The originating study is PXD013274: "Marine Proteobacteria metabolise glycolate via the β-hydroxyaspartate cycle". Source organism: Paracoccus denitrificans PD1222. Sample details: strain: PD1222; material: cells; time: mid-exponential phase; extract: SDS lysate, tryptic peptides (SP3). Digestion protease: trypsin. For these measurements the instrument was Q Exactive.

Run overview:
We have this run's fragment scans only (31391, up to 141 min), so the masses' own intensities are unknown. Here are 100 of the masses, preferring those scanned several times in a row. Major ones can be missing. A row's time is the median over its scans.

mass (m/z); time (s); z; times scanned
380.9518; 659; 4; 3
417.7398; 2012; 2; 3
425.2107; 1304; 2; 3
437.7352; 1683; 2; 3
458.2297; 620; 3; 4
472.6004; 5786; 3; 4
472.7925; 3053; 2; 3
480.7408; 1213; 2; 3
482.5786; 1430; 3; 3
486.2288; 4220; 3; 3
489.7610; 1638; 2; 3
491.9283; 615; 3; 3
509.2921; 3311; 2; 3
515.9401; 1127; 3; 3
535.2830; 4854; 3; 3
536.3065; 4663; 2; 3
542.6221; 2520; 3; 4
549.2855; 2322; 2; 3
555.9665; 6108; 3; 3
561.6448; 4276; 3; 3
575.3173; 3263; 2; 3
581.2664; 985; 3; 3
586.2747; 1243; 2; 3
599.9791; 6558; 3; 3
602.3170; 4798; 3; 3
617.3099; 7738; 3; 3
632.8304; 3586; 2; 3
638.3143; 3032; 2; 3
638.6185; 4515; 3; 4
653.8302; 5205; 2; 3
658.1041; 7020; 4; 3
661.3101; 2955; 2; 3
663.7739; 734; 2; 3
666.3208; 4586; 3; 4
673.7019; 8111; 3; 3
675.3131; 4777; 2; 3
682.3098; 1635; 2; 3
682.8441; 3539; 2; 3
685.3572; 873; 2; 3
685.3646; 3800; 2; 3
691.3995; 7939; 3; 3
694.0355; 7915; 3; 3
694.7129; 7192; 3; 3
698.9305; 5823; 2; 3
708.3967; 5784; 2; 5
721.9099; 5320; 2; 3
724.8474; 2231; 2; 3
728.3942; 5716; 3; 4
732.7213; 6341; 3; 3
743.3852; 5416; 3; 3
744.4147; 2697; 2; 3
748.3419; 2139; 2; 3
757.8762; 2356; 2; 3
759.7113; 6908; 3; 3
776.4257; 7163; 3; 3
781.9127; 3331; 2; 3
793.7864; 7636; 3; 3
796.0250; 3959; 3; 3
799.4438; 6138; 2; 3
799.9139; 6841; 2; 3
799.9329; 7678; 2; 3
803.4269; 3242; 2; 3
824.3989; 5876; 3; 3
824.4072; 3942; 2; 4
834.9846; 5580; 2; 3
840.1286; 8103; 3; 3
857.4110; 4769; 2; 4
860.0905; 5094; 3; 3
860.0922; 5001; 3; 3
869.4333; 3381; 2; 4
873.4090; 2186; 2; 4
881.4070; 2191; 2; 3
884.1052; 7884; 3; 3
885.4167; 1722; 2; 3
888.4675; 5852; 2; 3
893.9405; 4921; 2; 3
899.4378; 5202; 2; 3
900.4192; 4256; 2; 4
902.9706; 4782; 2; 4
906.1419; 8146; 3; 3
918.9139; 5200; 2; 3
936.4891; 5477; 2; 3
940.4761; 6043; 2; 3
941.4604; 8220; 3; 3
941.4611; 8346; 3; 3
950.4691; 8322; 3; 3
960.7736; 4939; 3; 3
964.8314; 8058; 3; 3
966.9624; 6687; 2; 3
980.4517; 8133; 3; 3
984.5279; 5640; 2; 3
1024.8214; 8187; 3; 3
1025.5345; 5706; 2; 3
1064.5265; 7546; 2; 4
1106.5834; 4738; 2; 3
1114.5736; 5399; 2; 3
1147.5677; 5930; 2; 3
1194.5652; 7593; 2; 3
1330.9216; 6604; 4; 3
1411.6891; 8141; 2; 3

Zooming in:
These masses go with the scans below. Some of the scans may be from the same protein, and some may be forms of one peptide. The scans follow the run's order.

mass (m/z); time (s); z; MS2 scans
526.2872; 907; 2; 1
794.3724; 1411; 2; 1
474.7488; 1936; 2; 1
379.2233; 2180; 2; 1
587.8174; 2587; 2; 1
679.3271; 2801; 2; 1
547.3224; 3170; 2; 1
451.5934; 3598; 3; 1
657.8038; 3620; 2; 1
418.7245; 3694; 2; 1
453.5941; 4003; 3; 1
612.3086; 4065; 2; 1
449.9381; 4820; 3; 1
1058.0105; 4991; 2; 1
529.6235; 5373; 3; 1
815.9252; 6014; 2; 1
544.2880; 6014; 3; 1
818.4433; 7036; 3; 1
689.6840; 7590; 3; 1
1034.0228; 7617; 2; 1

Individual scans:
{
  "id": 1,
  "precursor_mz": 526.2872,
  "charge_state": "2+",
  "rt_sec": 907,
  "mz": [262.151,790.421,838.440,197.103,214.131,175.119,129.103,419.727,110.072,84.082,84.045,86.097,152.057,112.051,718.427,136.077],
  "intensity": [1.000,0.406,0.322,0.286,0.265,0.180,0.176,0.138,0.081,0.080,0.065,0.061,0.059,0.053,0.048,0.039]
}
Explained peaks: {"y1 +R": 175.119, "y2 +S": 262.151, "y8": 838.440, "y8²⁺": 419.727, "b2 +GR": 214.131, "b8": 790.421, "b2-NH3": 197.103, "imm L/I": 86.097}
ID: GRPPLGPDSR, probability 0.90

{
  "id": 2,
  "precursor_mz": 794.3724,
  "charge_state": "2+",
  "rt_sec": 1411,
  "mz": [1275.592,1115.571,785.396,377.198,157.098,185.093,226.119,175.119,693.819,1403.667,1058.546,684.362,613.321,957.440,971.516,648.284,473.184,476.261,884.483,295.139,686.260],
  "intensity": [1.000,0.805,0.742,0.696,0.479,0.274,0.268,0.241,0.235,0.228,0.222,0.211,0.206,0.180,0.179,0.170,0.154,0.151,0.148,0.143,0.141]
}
Explained peaks: {"y1 +R": 175.119, "y3 +AM": 377.198, "y4 +V": 476.261, "y5 +H": 613.321, "y6 +A": 684.362, "y7 +T": 785.396, "y8 +V": 884.483, "y9 +S": 971.516, "y10 +S": 1058.546, "y11 +G": 1115.571, "y12 +C[+57.0215]": 1275.592, "y13 +Q": 1403.667, "b2 +SP": 185.093, "b4 +QC[+57.0215]": 473.184, "y13-NH3²⁺": 693.819, "b3-H2O": 295.139, "b7-H2O": 686.260, "a2": 157.098, "PQ internal": 226.119}
ID: SPQC[+57.0215]GSSVTAHVAMR, probability 0.99

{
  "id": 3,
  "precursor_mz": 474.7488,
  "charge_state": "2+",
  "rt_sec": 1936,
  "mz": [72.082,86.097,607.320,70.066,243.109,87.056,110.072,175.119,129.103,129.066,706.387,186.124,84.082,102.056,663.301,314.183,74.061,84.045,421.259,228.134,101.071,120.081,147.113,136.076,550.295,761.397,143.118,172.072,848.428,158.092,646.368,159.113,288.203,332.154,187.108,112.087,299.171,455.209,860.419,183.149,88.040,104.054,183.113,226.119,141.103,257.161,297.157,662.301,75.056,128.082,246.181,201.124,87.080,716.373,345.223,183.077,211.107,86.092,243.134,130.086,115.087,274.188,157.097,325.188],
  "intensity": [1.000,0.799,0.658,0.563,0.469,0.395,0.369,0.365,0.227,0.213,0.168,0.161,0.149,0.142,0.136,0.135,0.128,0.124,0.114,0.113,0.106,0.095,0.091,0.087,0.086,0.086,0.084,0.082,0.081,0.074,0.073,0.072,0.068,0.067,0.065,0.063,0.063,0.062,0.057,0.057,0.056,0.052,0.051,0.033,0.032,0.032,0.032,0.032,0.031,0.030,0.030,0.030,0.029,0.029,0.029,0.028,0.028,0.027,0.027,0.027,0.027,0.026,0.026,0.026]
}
Explained peaks: {"y1 +R": 175.119, "y2 +V": 274.188, "y3 +F": 421.259, "y4 +E": 550.295, "y5 +G": 607.320, "y6 +V": 706.387, "b2 +AG": 129.066, "b3 +N": 243.109, "y1-NH3": 158.092, "y2-NH3": 257.161, "y8-NH3": 860.419, "a2": 101.071, "imm V": 72.082, "imm E-H2O": 84.045, "imm N": 87.056, "imm E": 102.056, "imm R-NH3": 112.087, "imm F": 120.081}
ID: AGNVGEFVR, probability 0.99
Probably mixed in: VSDGIMVAR (2+, m/z 474.25): b2 187.108, y3 345.223, y6 646.368, y7 761.397, y8 848.428

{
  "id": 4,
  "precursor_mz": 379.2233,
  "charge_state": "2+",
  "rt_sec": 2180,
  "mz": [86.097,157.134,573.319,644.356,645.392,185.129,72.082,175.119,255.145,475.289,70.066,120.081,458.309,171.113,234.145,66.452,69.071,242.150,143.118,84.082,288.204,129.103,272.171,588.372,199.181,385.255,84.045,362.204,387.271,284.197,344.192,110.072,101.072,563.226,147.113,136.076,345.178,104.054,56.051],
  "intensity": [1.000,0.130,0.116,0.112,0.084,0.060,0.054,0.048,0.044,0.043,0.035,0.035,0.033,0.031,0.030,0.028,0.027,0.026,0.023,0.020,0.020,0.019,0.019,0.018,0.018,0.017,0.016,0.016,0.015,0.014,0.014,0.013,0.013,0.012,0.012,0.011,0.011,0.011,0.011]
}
Explained peaks: {"y1 +R": 175.119, "y2 +P": 272.171, "y3 +L": 385.255, "y5 +GM": 573.319, "y6 +A": 644.356, "b2 +IA": 185.129, "b3 +G": 242.150, "y2-NH3": 255.145, "a2": 157.134, "imm P": 70.066, "imm L/I": 86.097, "imm M": 104.054}
ID: IAGMLPR, probability 0.99
Probably mixed in: LGILQSK (2+, m/z 379.74): y1 147.113, b2 171.113, y2 234.145, b3 284.197, y3 362.204, y4 475.289, y5 588.372, y6 645.392

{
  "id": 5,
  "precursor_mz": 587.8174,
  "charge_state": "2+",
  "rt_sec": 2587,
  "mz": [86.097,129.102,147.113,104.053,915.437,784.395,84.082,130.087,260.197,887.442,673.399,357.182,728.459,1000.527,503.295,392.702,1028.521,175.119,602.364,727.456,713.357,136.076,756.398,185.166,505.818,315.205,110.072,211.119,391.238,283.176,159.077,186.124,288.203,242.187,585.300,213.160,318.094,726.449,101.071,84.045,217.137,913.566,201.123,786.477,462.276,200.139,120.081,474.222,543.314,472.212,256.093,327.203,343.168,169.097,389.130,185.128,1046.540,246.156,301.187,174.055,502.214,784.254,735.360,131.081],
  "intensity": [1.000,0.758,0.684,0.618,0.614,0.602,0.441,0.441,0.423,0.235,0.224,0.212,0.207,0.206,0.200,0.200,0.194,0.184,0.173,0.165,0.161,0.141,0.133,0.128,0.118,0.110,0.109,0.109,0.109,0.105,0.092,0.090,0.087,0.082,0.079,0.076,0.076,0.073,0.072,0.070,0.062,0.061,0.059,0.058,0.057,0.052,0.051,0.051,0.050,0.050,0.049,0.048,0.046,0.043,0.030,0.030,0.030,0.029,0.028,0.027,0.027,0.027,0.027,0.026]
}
Explained peaks: {"y1 +K": 147.113, "y2 +L": 260.197, "y3 +M": 391.238, "y4 +A": 462.276, "b4": 472.212, "b5 +L": 585.300, "b6 +Q": 713.357, "b6²⁺": 357.182, "b7 +A": 784.395, "b7²⁺": 392.702, "b8 +M": 915.437, "b9 +L": 1028.521, "y1-H2O": 129.102, "y1-NH3": 130.087, "y2-H2O": 242.187, "b2-NH3": 211.119, "a7": 756.398, "a8": 887.442, "a9": 1000.527, "imm E-H2O": 84.045, "imm K-NH3": 84.082, "imm L/I": 86.097, "imm Q": 101.071, "imm M": 104.053}
ID: ARDELQAMLK, probability 0.99

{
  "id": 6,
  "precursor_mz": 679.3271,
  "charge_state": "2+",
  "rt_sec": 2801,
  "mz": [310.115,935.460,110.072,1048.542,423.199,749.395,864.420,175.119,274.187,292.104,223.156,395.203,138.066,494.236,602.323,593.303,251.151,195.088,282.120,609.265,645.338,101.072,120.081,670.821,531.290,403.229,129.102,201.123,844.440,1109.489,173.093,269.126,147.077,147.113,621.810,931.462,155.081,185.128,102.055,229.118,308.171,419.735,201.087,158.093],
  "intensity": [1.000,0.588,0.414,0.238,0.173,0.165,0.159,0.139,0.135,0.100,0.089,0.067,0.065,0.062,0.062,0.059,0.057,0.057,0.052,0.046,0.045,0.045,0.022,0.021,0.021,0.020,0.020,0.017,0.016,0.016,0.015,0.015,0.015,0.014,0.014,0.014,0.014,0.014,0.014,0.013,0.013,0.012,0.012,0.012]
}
Explained peaks: {"y1 +R": 175.119, "y2 +V": 274.187, "y3 +E": 403.229, "y4 +Q": 531.290, "y5 +A": 602.323, "y6 +F": 749.395, "y7 +D": 864.420, "y8 +A": 935.460, "y9 +I": 1048.542, "y10²⁺ +H": 593.303, "y11²⁺ +G": 621.810, "b3 +DGH": 310.115, "b4 +I": 423.199, "b5 +A": 494.236, "b6 +D": 609.265, "y1-NH3": 158.093, "b3-H2O": 292.104, "a3": 282.120, "a4": 395.203, "precursor-NH3²⁺": 670.821, "IA internal": 185.128, "GH internal": 195.088, "EV-CO internal": 201.123, "HI-CO internal": 223.156, "EV internal": 229.118, "HI internal": 251.151, "GHI internal": 308.171, "imm Q": 101.072, "imm E": 102.055, "imm H": 110.072, "imm F": 120.081}
ID: DGHIADFAQEVR, probability 0.99

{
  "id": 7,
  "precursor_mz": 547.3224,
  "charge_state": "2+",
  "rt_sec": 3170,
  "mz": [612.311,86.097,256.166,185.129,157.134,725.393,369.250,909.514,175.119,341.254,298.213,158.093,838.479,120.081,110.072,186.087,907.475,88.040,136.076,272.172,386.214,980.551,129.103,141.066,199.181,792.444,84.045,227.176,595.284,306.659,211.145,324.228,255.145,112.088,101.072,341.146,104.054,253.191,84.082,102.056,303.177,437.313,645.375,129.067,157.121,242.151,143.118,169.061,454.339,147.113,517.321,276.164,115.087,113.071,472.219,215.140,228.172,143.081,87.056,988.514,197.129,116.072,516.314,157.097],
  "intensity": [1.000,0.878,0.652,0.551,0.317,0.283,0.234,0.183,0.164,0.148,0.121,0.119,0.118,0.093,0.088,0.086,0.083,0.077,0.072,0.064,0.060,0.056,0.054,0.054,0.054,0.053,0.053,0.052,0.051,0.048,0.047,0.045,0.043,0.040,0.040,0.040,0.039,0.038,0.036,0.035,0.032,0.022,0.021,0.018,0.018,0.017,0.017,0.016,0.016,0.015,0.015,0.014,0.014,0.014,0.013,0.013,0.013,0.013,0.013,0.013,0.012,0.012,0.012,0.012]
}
Explained peaks: {"y1 +R": 175.119, "y2 +P": 272.172, "y3 +N": 386.214, "y5 +PE": 612.311, "y5²⁺": 306.659, "y6 +L": 725.393, "y7 +L": 838.479, "y8 +A": 909.514, "y9 +A": 980.551, "b2 +IA": 185.129, "b3 +A": 256.166, "b4 +L": 369.250, "y1-NH3": 158.093, "y2-NH3": 255.145, "y5-NH3": 595.284, "a2": 157.134, "a3": 228.172, "a4": 341.254, "AA-CO internal": 115.087, "AA internal": 143.081, "LL-CO internal": 199.181, "LP internal": 211.145, "LL internal": 227.176, "ALL internal": 298.213, "LLP internal": 324.228, "PEN internal": 341.146, "imm E-H2O": 84.045, "imm L/I": 86.097, "imm N": 87.056, "imm E": 102.056, "imm R-NH3": 112.088}
ID: IAALLPENPR, probability 0.99

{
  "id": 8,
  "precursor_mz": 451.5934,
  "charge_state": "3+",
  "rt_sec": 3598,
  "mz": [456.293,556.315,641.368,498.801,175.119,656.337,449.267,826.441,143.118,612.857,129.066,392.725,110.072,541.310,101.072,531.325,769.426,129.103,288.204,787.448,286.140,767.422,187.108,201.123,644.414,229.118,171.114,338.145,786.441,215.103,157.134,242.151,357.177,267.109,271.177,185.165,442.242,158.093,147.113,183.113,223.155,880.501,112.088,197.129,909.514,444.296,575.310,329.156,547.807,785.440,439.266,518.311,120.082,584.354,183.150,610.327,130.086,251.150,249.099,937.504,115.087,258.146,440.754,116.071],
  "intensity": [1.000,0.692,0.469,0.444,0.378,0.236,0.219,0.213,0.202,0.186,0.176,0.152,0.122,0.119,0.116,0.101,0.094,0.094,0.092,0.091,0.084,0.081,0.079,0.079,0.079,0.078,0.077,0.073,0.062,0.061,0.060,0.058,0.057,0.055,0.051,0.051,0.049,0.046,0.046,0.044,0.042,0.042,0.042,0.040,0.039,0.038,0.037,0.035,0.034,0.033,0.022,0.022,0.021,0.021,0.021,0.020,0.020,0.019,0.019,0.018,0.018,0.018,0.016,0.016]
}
Explained peaks: {"y1 +R": 175.119, "y2 +L": 288.204, "y4 +PA": 456.293, "y7²⁺ +GRD": 392.725, "y8²⁺ +L": 449.267, "y9²⁺ +V": 498.801, "y10²⁺ +D": 556.315, "y11²⁺ +L": 612.857, "y12²⁺ +G": 641.368, "b2 +AG": 129.066, "b3 +L": 242.151, "b4 +D": 357.177, "y1-NH3": 158.093, "y2-NH3": 271.177, "y4-NH3": 439.266, "y7-NH3": 767.422, "y8-NH3": 880.501, "y8-NH3²⁺": 440.754, "y10-NH3²⁺": 547.807, "a2": 101.072, "GL-CO internal": 143.118, "GL internal": 171.114, "DV-CO internal": 187.108, "LD-CO internal": 201.123, "DV internal": 215.103, "LD internal": 229.118, "GLD internal": 286.140, "GRD internal": 329.156, "LGRD internal": 442.242, "imm R-NH3": 112.088}
ID: AGLDVLGRDPALR, probability 0.99

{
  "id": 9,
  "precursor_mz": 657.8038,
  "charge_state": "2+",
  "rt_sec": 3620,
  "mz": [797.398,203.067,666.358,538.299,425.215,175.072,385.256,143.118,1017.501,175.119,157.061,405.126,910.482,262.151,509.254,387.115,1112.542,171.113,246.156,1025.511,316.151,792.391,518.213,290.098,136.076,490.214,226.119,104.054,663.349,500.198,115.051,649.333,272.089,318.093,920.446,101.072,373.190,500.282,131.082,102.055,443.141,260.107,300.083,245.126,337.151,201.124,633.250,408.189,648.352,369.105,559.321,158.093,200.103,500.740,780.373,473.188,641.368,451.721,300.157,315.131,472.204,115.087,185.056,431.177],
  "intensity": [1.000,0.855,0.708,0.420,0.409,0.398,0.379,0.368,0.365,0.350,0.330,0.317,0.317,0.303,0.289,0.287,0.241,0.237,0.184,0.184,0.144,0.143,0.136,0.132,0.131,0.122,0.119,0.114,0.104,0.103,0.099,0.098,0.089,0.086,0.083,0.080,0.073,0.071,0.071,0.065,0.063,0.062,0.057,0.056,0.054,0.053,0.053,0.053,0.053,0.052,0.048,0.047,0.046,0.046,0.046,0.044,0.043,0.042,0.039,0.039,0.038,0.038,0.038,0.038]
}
Explained peaks: {"y1 +R": 175.119, "y2 +S": 262.151, "y3 +Y": 425.215, "y4 +L": 538.299, "y5 +Q": 666.358, "y6 +M": 797.398, "y7 +L": 910.482, "y8 +D": 1025.511, "y9 +S": 1112.542, "b2 +SD": 203.067, "b3 +S": 290.098, "b4 +D": 405.126, "b5 +L": 518.213, "y1-NH3": 158.093, "y2-NH3": 245.126, "y3-NH3": 408.189, "y5-H2O": 648.352, "y5-NH3": 649.333, "y6-NH3": 780.373, "b2-H2O": 185.056, "b3-H2O": 272.089, "b4-H2O": 387.115, "b5-H2O": 500.198, "a2": 175.072, "a5": 490.214, "MQ internal": 260.107, "DSD-H2O internal": 300.083, "SDL internal": 316.151, "DSD internal": 318.093, "LMQ internal": 373.190, "DSDL internal": 431.177, "imm Q": 101.072, "imm M": 104.054, "imm Y": 136.076}
ID: SDSDLMQLYSR, probability 0.99

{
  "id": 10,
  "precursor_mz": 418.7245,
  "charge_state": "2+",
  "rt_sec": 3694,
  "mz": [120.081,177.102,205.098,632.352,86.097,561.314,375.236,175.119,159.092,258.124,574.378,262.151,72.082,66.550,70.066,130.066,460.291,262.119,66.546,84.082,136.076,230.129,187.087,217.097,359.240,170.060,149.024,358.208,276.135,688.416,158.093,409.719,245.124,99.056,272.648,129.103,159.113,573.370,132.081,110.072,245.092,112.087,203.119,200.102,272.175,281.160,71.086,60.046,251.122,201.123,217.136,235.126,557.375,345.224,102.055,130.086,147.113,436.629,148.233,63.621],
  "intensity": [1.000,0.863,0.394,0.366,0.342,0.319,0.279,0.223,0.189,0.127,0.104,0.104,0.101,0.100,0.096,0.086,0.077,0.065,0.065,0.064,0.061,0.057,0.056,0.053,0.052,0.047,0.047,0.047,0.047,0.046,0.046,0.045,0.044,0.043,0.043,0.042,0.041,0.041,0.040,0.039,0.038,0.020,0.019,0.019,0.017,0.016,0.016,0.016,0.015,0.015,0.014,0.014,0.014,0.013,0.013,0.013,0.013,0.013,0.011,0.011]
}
Explained peaks: {"y1 +R": 175.119, "y2 +S": 262.151, "y3 +I": 375.236, "y4 +W": 561.314, "y4²⁺": 281.160, "y5 +A": 632.352, "b2 +GF": 205.098, "b3 +A": 276.135, "y1-NH3": 158.093, "y2-NH3": 245.124, "y3-NH3": 358.208, "y4-NH3²⁺": 272.648, "b2-H2O": 187.087, "b3-H2O": 258.124, "a2": 177.102, "precursor-H2O²⁺": 409.719, "IS internal": 201.123, "imm S": 60.046, "imm L/I": 86.097, "imm R-NH3": 112.087, "imm F": 120.081, "imm W": 159.092}
ID: GFAWISR, probability 0.99

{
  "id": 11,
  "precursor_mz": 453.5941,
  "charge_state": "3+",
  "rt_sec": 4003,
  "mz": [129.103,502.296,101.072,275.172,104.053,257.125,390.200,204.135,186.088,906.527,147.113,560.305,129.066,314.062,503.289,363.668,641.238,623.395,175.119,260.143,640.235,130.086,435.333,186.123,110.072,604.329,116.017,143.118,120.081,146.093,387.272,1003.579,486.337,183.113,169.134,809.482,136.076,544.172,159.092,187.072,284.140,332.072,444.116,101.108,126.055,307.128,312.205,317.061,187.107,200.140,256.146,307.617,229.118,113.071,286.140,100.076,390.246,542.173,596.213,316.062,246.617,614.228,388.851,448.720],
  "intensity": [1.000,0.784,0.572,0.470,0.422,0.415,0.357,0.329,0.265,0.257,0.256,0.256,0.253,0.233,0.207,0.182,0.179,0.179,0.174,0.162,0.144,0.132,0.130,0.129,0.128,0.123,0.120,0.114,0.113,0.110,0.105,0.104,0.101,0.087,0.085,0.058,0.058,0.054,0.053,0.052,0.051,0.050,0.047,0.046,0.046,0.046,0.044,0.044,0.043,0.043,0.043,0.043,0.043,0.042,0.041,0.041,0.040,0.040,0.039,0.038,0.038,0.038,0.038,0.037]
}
Explained peaks: {"y1 +R": 175.119, "y3 +VL": 387.272, "y4 +V": 486.337, "y5 +H": 623.395, "y5²⁺": 312.205, "y6 +W": 809.482, "y7 +P": 906.527, "y8 +P": 1003.579, "y8²⁺": 502.296, "b2 +AG": 129.066, "b3 +Q": 257.125, "a2": 101.072, "imm H": 110.072, "imm W": 159.092}
ID: AGQVPPWHVVLR, probability 0.99

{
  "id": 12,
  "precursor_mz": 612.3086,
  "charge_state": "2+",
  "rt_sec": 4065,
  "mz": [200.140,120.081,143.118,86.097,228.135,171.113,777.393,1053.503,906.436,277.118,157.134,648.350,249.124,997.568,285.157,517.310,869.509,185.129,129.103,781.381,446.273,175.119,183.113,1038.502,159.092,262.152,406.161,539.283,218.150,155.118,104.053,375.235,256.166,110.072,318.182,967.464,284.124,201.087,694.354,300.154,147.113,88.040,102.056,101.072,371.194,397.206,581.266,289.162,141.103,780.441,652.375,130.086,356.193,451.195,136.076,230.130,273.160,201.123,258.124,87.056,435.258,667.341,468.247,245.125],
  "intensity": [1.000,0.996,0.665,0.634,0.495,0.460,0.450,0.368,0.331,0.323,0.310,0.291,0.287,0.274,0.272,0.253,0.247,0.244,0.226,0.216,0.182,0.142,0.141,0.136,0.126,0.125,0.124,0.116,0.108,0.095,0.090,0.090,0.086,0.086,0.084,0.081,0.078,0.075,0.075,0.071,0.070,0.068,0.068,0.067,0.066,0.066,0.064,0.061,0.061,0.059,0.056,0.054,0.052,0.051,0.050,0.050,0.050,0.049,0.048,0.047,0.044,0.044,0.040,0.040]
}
Explained peaks: {"y1 +R": 175.119, "y2 +S": 262.152, "y3 +I": 375.235, "y4 +A": 446.273, "y5 +A": 517.310, "y6 +M": 648.350, "y7 +E": 777.393, "y8 +E": 906.436, "y9 +F": 1053.503, "b2 +AV": 171.113, "b3 +F": 318.182, "y2-NH3": 245.125, "a2": 143.118, "AI-CO internal": 157.134, "IS-H2O internal": 183.113, "AI internal": 185.129, "IS internal": 201.123, "FE-CO internal": 249.124, "AAI internal": 256.166, "FE internal": 277.118, "FEE internal": 406.161, "imm L/I": 86.097, "imm E": 102.056, "imm M": 104.053, "imm F": 120.081}
ID: AVFEEMAAISR, probability 0.99
Probably mixed in: NIGAPADIAALKA (2+, m/z 612.85): y2 218.150, b2 228.135, b3 285.157, b4 356.193, y9 869.509, y11 997.568

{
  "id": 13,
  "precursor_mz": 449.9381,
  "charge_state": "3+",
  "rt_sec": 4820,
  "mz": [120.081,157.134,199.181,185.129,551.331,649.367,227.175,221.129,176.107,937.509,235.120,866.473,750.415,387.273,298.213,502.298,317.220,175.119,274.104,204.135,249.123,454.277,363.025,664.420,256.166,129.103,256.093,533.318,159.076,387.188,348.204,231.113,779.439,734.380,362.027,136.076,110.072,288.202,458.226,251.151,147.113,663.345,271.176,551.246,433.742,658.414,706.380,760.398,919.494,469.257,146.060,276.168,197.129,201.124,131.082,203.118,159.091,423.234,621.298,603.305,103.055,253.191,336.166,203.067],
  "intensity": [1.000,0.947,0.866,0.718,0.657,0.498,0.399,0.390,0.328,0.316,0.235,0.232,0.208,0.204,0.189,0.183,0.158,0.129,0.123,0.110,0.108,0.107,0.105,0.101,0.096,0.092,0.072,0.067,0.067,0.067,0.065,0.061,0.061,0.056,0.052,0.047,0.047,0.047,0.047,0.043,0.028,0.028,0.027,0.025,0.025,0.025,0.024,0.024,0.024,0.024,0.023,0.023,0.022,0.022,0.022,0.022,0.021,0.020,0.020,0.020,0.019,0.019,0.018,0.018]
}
Explained peaks: {"y1 +K": 147.113, "y2 +G": 204.135, "y3 +L": 317.220, "y4 +H": 454.277, "y5 +P": 551.331, "y5²⁺": 276.168, "y6 +I": 664.420, "y7 +D": 779.439, "y8 +S": 866.473, "y8²⁺": 433.742, "y9 +A": 937.509, "y9²⁺": 469.257, "b2 +IL": 227.175, "b3 +A": 298.213, "y1-H2O": 129.103, "y9-H2O": 919.494, "a2": 199.181, "ASD-H2O internal": 256.093, "ALA internal": 256.166, "ASD internal": 274.104, "IPH internal": 348.204, "LASD internal": 387.188, "imm H": 110.072}
ID: ILALASDIPHLGK, probability 0.99
Probably mixed in: FTFDVLR (2+, m/z 449.25): y1 175.119, b2 249.123, y2 288.202, y3 387.273, y4 502.298, y5 649.367, y6 750.415

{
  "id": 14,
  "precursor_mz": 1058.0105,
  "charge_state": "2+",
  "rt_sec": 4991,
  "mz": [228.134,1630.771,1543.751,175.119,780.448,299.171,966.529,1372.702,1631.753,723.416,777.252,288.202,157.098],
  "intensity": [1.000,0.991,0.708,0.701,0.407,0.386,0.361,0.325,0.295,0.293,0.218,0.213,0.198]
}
Explained peaks: {"y1 +R": 175.119, "y2 +I": 288.202, "y6": 723.416, "y7 +G": 780.448, "y8 +W": 966.529, "y14": 1543.751, "y15 +S": 1630.771, "b2 +GV": 157.098, "b3 +A": 228.134, "b4 +A": 299.171}
ID: GVAAWSGDSGNFWGHNAIIR, probability 0.99

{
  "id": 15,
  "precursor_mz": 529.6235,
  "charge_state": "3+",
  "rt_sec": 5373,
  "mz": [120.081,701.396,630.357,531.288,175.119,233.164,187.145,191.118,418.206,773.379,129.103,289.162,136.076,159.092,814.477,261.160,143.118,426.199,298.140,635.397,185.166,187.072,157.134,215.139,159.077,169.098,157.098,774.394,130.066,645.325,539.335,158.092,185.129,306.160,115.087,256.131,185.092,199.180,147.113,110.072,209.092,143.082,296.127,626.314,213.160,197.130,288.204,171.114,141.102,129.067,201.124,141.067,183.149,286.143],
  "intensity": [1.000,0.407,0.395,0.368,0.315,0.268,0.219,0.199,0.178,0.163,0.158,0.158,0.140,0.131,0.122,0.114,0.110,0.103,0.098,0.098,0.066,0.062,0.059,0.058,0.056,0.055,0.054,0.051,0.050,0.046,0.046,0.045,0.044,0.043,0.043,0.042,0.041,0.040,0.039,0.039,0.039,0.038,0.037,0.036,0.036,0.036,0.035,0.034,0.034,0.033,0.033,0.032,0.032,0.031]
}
Explained peaks: {"y1 +R": 175.119, "y2 +N": 289.162, "y3 +E": 418.206, "y4 +I": 531.288, "y5 +V": 630.357, "y6 +A": 701.396, "y7 +L": 814.477, "b2 +FL": 261.160, "b6": 645.325, "b7 +Q": 773.379, "y1-NH3": 158.092, "a2": 233.164, "PA-CO internal": 141.102, "AV-CO internal": 143.118, "SP-CO internal": 157.098, "LA-CO internal": 157.134, "PA internal": 169.098, "AV internal": 171.114, "SP internal": 185.092, "LA internal": 185.129, "VI-CO internal": 185.166, "LS internal": 201.124, "VI internal": 213.160, "SPA internal": 256.131, "PAE internal": 298.140, "PAEQ internal": 426.199, "imm F": 120.081}
ID: FLSPAEQLAVIENR, probability 0.99

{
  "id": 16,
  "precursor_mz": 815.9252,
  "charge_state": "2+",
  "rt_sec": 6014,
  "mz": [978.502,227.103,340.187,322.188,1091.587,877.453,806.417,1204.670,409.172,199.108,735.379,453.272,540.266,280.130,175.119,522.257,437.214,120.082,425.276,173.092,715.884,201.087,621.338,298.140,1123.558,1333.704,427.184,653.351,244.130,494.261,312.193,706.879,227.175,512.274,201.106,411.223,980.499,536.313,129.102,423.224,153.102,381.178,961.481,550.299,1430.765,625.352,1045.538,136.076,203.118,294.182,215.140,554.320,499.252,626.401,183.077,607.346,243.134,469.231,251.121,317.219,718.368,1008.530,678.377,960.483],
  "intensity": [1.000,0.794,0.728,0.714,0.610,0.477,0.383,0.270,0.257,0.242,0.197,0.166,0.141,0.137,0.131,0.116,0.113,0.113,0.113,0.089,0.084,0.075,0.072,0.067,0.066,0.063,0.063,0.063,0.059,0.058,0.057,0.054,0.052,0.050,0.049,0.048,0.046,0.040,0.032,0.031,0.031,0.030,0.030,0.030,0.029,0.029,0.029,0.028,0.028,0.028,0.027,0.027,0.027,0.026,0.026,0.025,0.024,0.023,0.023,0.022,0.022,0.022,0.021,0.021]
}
Explained peaks: {"y1 +R": 175.119, "y2 +F": 322.188, "y3 +D": 437.214, "y4 +L": 550.299, "y5 +A": 621.338, "y6 +N": 735.379, "y7 +A": 806.417, "y8 +A": 877.453, "y9 +T": 978.502, "y10 +L": 1091.587, "y11 +L": 1204.670, "y12 +E": 1333.704, "y13 +P": 1430.765, "y13²⁺": 715.884, "b2 +EA": 201.087, "b3 +P": 298.140, "b4 +E": 427.184, "b5 +L": 540.266, "b6 +L": 653.351, "y9-H2O": 960.483, "y9-NH3": 961.481, "y13-H2O²⁺": 706.879, "b2-H2O": 183.077, "b3-H2O": 280.130, "b4-H2O": 409.172, "b5-H2O": 522.257, "a2": 173.092, "a5": 512.274, "a6": 625.352, "PE-CO internal": 199.108, "LT internal": 215.140, "PE internal": 227.103, "LL internal": 227.175, "EL internal": 243.134, "TAA internal": 244.130, "PEL internal": 340.187, "APEL internal": 411.223, "PELL internal": 453.272, "PELLT internal": 554.320, "imm F": 120.082}
ID: EAPELLTAANALDFR, probability 0.99

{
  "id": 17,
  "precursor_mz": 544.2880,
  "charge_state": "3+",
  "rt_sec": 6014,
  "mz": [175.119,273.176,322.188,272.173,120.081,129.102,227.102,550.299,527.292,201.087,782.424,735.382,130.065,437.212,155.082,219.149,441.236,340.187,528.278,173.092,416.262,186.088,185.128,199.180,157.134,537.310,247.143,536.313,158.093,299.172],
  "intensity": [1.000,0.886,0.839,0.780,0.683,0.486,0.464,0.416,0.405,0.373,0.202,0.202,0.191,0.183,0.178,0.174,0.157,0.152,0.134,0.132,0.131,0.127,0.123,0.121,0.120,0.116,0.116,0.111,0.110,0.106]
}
Same neutral mass as scan 16, in a different charge state and at about the same time. The peaks in common include that scan's b2, y1, y2, y3, y4 and y6.
Explained peaks: {"y1 +R": 175.119, "y2 +F": 322.188, "y3 +D": 437.212, "y4 +L": 550.299, "y6 +NA": 735.382, "b2 +EA": 201.087, "y1-NH3": 158.093, "a2": 173.092, "AL-CO internal": 157.134, "AL internal": 185.128, "AN internal": 186.088, "PE internal": 227.102, "NAL internal": 299.172, "PEL internal": 340.187, "imm F": 120.081}
ID: EAPELLTAANALDFR, probability 0.90

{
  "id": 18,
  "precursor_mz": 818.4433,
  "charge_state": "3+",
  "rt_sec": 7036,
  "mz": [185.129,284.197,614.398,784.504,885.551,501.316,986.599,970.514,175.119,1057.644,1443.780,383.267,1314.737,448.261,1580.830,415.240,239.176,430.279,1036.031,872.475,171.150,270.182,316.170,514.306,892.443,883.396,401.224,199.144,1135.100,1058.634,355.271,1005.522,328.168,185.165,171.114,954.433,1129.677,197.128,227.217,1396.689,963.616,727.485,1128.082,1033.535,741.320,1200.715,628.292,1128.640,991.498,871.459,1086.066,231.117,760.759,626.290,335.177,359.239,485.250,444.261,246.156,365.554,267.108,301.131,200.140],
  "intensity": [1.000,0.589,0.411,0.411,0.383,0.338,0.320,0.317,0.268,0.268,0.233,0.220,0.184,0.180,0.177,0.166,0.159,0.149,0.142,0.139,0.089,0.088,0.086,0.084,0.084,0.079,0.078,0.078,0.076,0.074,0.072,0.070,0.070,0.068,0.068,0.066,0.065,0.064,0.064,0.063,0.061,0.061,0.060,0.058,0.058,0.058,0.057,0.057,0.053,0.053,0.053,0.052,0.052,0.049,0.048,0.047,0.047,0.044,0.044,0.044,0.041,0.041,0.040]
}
Explained peaks: {"y1 +R": 175.119, "y2 +A": 246.156, "y3 +L": 359.239, "y4 +A": 430.279, "y5 +A": 501.316, "y6 +L": 614.398, "y7 +L": 727.485, "y8 +G": 784.504, "y9 +T": 885.551, "y10 +T": 986.599, "y11 +A": 1057.644, "y14 +DAA": 1314.737, "y15 +E": 1443.780, "y16 +H": 1580.830, "y19²⁺ +PVY": 970.514, "y20²⁺ +M": 1036.031, "y22²⁺ +VV": 1135.100, "b2 +IA": 185.129, "b3 +V": 284.197, "b4 +V": 383.267, "b5 +M": 514.306, "b13": 1396.689, "a4": 355.271, "AV internal": 171.114, "VV-CO internal": 171.150, "PV internal": 197.128, "VV internal": 199.144, "VM internal": 231.117, "HE internal": 267.108, "AVV internal": 270.182, "YH internal": 301.131, "VMP internal": 328.168, "AVVM internal": 401.224, "PVYHE internal": 626.290, "PVYHED internal": 741.320}
ID: IAVVMPVYHEDAAATTGLLAALAR, probability 0.99

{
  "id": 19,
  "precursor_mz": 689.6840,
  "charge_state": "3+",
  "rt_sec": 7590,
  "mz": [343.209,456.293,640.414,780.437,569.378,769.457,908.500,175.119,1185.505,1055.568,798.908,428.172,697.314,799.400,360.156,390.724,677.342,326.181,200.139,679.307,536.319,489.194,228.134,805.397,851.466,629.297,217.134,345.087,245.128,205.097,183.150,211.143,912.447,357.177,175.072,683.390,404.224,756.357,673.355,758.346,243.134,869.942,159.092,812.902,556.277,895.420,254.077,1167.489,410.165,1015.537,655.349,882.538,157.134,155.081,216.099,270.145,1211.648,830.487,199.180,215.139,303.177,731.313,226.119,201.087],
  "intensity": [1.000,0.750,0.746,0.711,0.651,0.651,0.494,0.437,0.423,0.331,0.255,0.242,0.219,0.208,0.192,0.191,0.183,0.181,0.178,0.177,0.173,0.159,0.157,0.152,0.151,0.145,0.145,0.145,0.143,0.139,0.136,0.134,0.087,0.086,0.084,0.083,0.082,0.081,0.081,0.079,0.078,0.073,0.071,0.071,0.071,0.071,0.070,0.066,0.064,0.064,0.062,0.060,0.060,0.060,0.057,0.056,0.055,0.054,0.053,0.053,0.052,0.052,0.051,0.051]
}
Explained peaks: {"y1 +R": 175.119, "y3 +PA": 343.209, "y4 +L": 456.293, "y5 +L": 569.378, "y6 +A": 640.414, "y7 +E": 769.457, "y8 +L": 882.538, "b5": 428.172, "b8 +PTA": 697.314, "b12": 1185.505, "y3-NH3": 326.181, "b5-H2O": 410.165, "b8-H2O": 679.307, "b12-H2O": 1167.489, "a2": 175.072, "GP internal": 155.081, "LP-CO internal": 183.150, "EA internal": 201.087, "LP internal": 211.143, "EL-CO internal": 215.139, "PF-CO internal": 217.134, "GPA internal": 226.119, "EL internal": 243.134, "PF internal": 245.128, "APT internal": 270.145, "PFD internal": 360.156, "PFDE internal": 489.194, "PTAPFD internal": 629.297}
ID: SDGPAPTAPFDELEALLPAR, probability 0.90

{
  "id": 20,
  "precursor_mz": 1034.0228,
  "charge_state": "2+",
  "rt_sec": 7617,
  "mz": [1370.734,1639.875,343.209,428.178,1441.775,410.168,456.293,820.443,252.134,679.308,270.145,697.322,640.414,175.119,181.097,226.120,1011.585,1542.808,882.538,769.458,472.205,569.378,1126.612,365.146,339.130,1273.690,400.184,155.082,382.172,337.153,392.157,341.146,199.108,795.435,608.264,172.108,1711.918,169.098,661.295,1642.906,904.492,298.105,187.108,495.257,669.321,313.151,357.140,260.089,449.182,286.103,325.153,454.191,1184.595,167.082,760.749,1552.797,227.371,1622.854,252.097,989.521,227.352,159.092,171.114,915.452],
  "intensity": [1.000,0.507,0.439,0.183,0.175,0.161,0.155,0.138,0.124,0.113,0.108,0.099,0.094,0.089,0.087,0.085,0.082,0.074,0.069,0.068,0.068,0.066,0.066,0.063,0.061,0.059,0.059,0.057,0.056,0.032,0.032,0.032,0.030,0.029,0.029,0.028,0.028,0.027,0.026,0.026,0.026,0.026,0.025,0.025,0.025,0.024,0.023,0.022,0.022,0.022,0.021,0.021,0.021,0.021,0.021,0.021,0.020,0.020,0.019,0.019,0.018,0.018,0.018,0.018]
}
Same neutral mass as scan 19, at another charge and at about the same time. The peaks in common include that scan's b8, y1, y3, y4, y5, y6, y7 and y8.
Explained peaks: {"y1 +R": 175.119, "y3 +PA": 343.209, "y4 +L": 456.293, "y5 +L": 569.378, "y6 +A": 640.414, "y7 +E": 769.458, "y8 +L": 882.538, "y9 +E": 1011.585, "y10 +D": 1126.612, "y11 +F": 1273.690, "y12 +P": 1370.734, "y13 +A": 1441.775, "y14 +T": 1542.808, "y15 +P": 1639.875, "y15²⁺": 820.443, "y17²⁺ +PA": 904.492, "b3 +SDG": 260.089, "b4 +P": 357.140, "b5 +A": 428.178, "b8 +PTA": 697.322, "y15-NH3": 1622.854, "b4-H2O": 339.130, "b5-H2O": 410.168, "b7-H2O": 608.264, "b8-H2O": 679.308, "a5": 400.184, "a8": 669.321, "GP internal": 155.082, "PA internal": 169.098, "PT-CO internal": 171.114, "PT-H2O internal": 181.097, "PT internal": 199.108, "GPA internal": 226.120, "APT-H2O internal": 252.134, "APT internal": 270.145, "DGPA internal": 341.146}
ID: SDGPAPTAPFDELEALLPAR, probability 0.99

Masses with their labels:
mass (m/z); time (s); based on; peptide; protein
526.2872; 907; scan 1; GRPPLGPDSR; Glucans biosynthesis glucosyltransferase H (A1B1M6)
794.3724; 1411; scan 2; SPQC[+57.0215]GSSVTAHVAMR; NifU-related protein involved in Fe-S cluster formation (A1B9F3)
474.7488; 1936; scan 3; AGNVGEFVR; Glucans biosynthesis glucosyltransferase H (A1B1M6)
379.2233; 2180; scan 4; IAGMLPR; Glucans biosynthesis glucosyltransferase H (A1B1M6)
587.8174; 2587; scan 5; ARDELQAMLK; NifU-related protein involved in Fe-S cluster formation (A1B9F3)
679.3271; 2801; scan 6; DGHIADFAQEVR; NifU-related protein involved in Fe-S cluster formation (A1B9F3)
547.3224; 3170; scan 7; IAALLPENPR; Glucans biosynthesis glucosyltransferase H (A1B1M6)
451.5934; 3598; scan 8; AGLDVLGRDPALR; Glucans biosynthesis glucosyltransferase H (A1B1M6)
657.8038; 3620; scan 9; SDSDLMQLYSR; NifU-related protein involved in Fe-S cluster formation (A1B9F3)
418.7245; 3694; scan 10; GFAWISR; Glucans biosynthesis glucosyltransferase H (A1B1M6)
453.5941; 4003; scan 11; AGQVPPWHVVLR; Glucans biosynthesis glucosyltransferase H (A1B1M6)
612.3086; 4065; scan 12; AVFEEMAAISR; Glucans biosynthesis glucosyltransferase H (A1B1M6)
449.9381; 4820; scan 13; ILALASDIPHLGK; NifU-related protein involved in Fe-S cluster formation (A1B9F3)
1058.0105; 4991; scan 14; GVAAWSGDSGNFWGHNAIIR; Glucans biosynthesis glucosyltransferase H (A1B1M6)
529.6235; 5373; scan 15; FLSPAEQLAVIENR; Glucans biosynthesis glucosyltransferase H (A1B1M6)
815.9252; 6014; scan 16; EAPELLTAANALDFR; Glucans biosynthesis glucosyltransferase H (A1B1M6)
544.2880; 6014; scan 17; EAPELLTAANALDFR; Glucans biosynthesis glucosyltransferase H (A1B1M6)
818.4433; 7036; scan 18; IAVVMPVYHEDAAATTGLLAALAR; Glucans biosynthesis glucosyltransferase H (A1B1M6)
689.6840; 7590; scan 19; SDGPAPTAPFDELEALLPAR; NifU-related protein involved in Fe-S cluster formation (A1B9F3)
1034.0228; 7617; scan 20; SDGPAPTAPFDELEALLPAR; NifU-related protein involved in Fe-S cluster formation (A1B9F3)

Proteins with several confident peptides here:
- Scans 1, 3, 4, 7, 8, 10, 11, 12, 14, 15, 16, 17 and 18: 12 peptides of Glucans biosynthesis glucosyltransferase H (Pden_1315, A1B1M6). These scans cover residues 58-67, 148-171, 195-205, 227-235, 305-324, 407-413, 549-560, 626-660, 663-672 and 700-713 of its 724 residues.
- Scans 2, 5, 6, 9, 13, 19 and 20: 6 peptides of NifU-related protein involved in Fe-S cluster formation (Pden_4081, A1B9F3). These scans cover residues 2-12, 14-26, 38-64 and 91-120 of its 145 residues.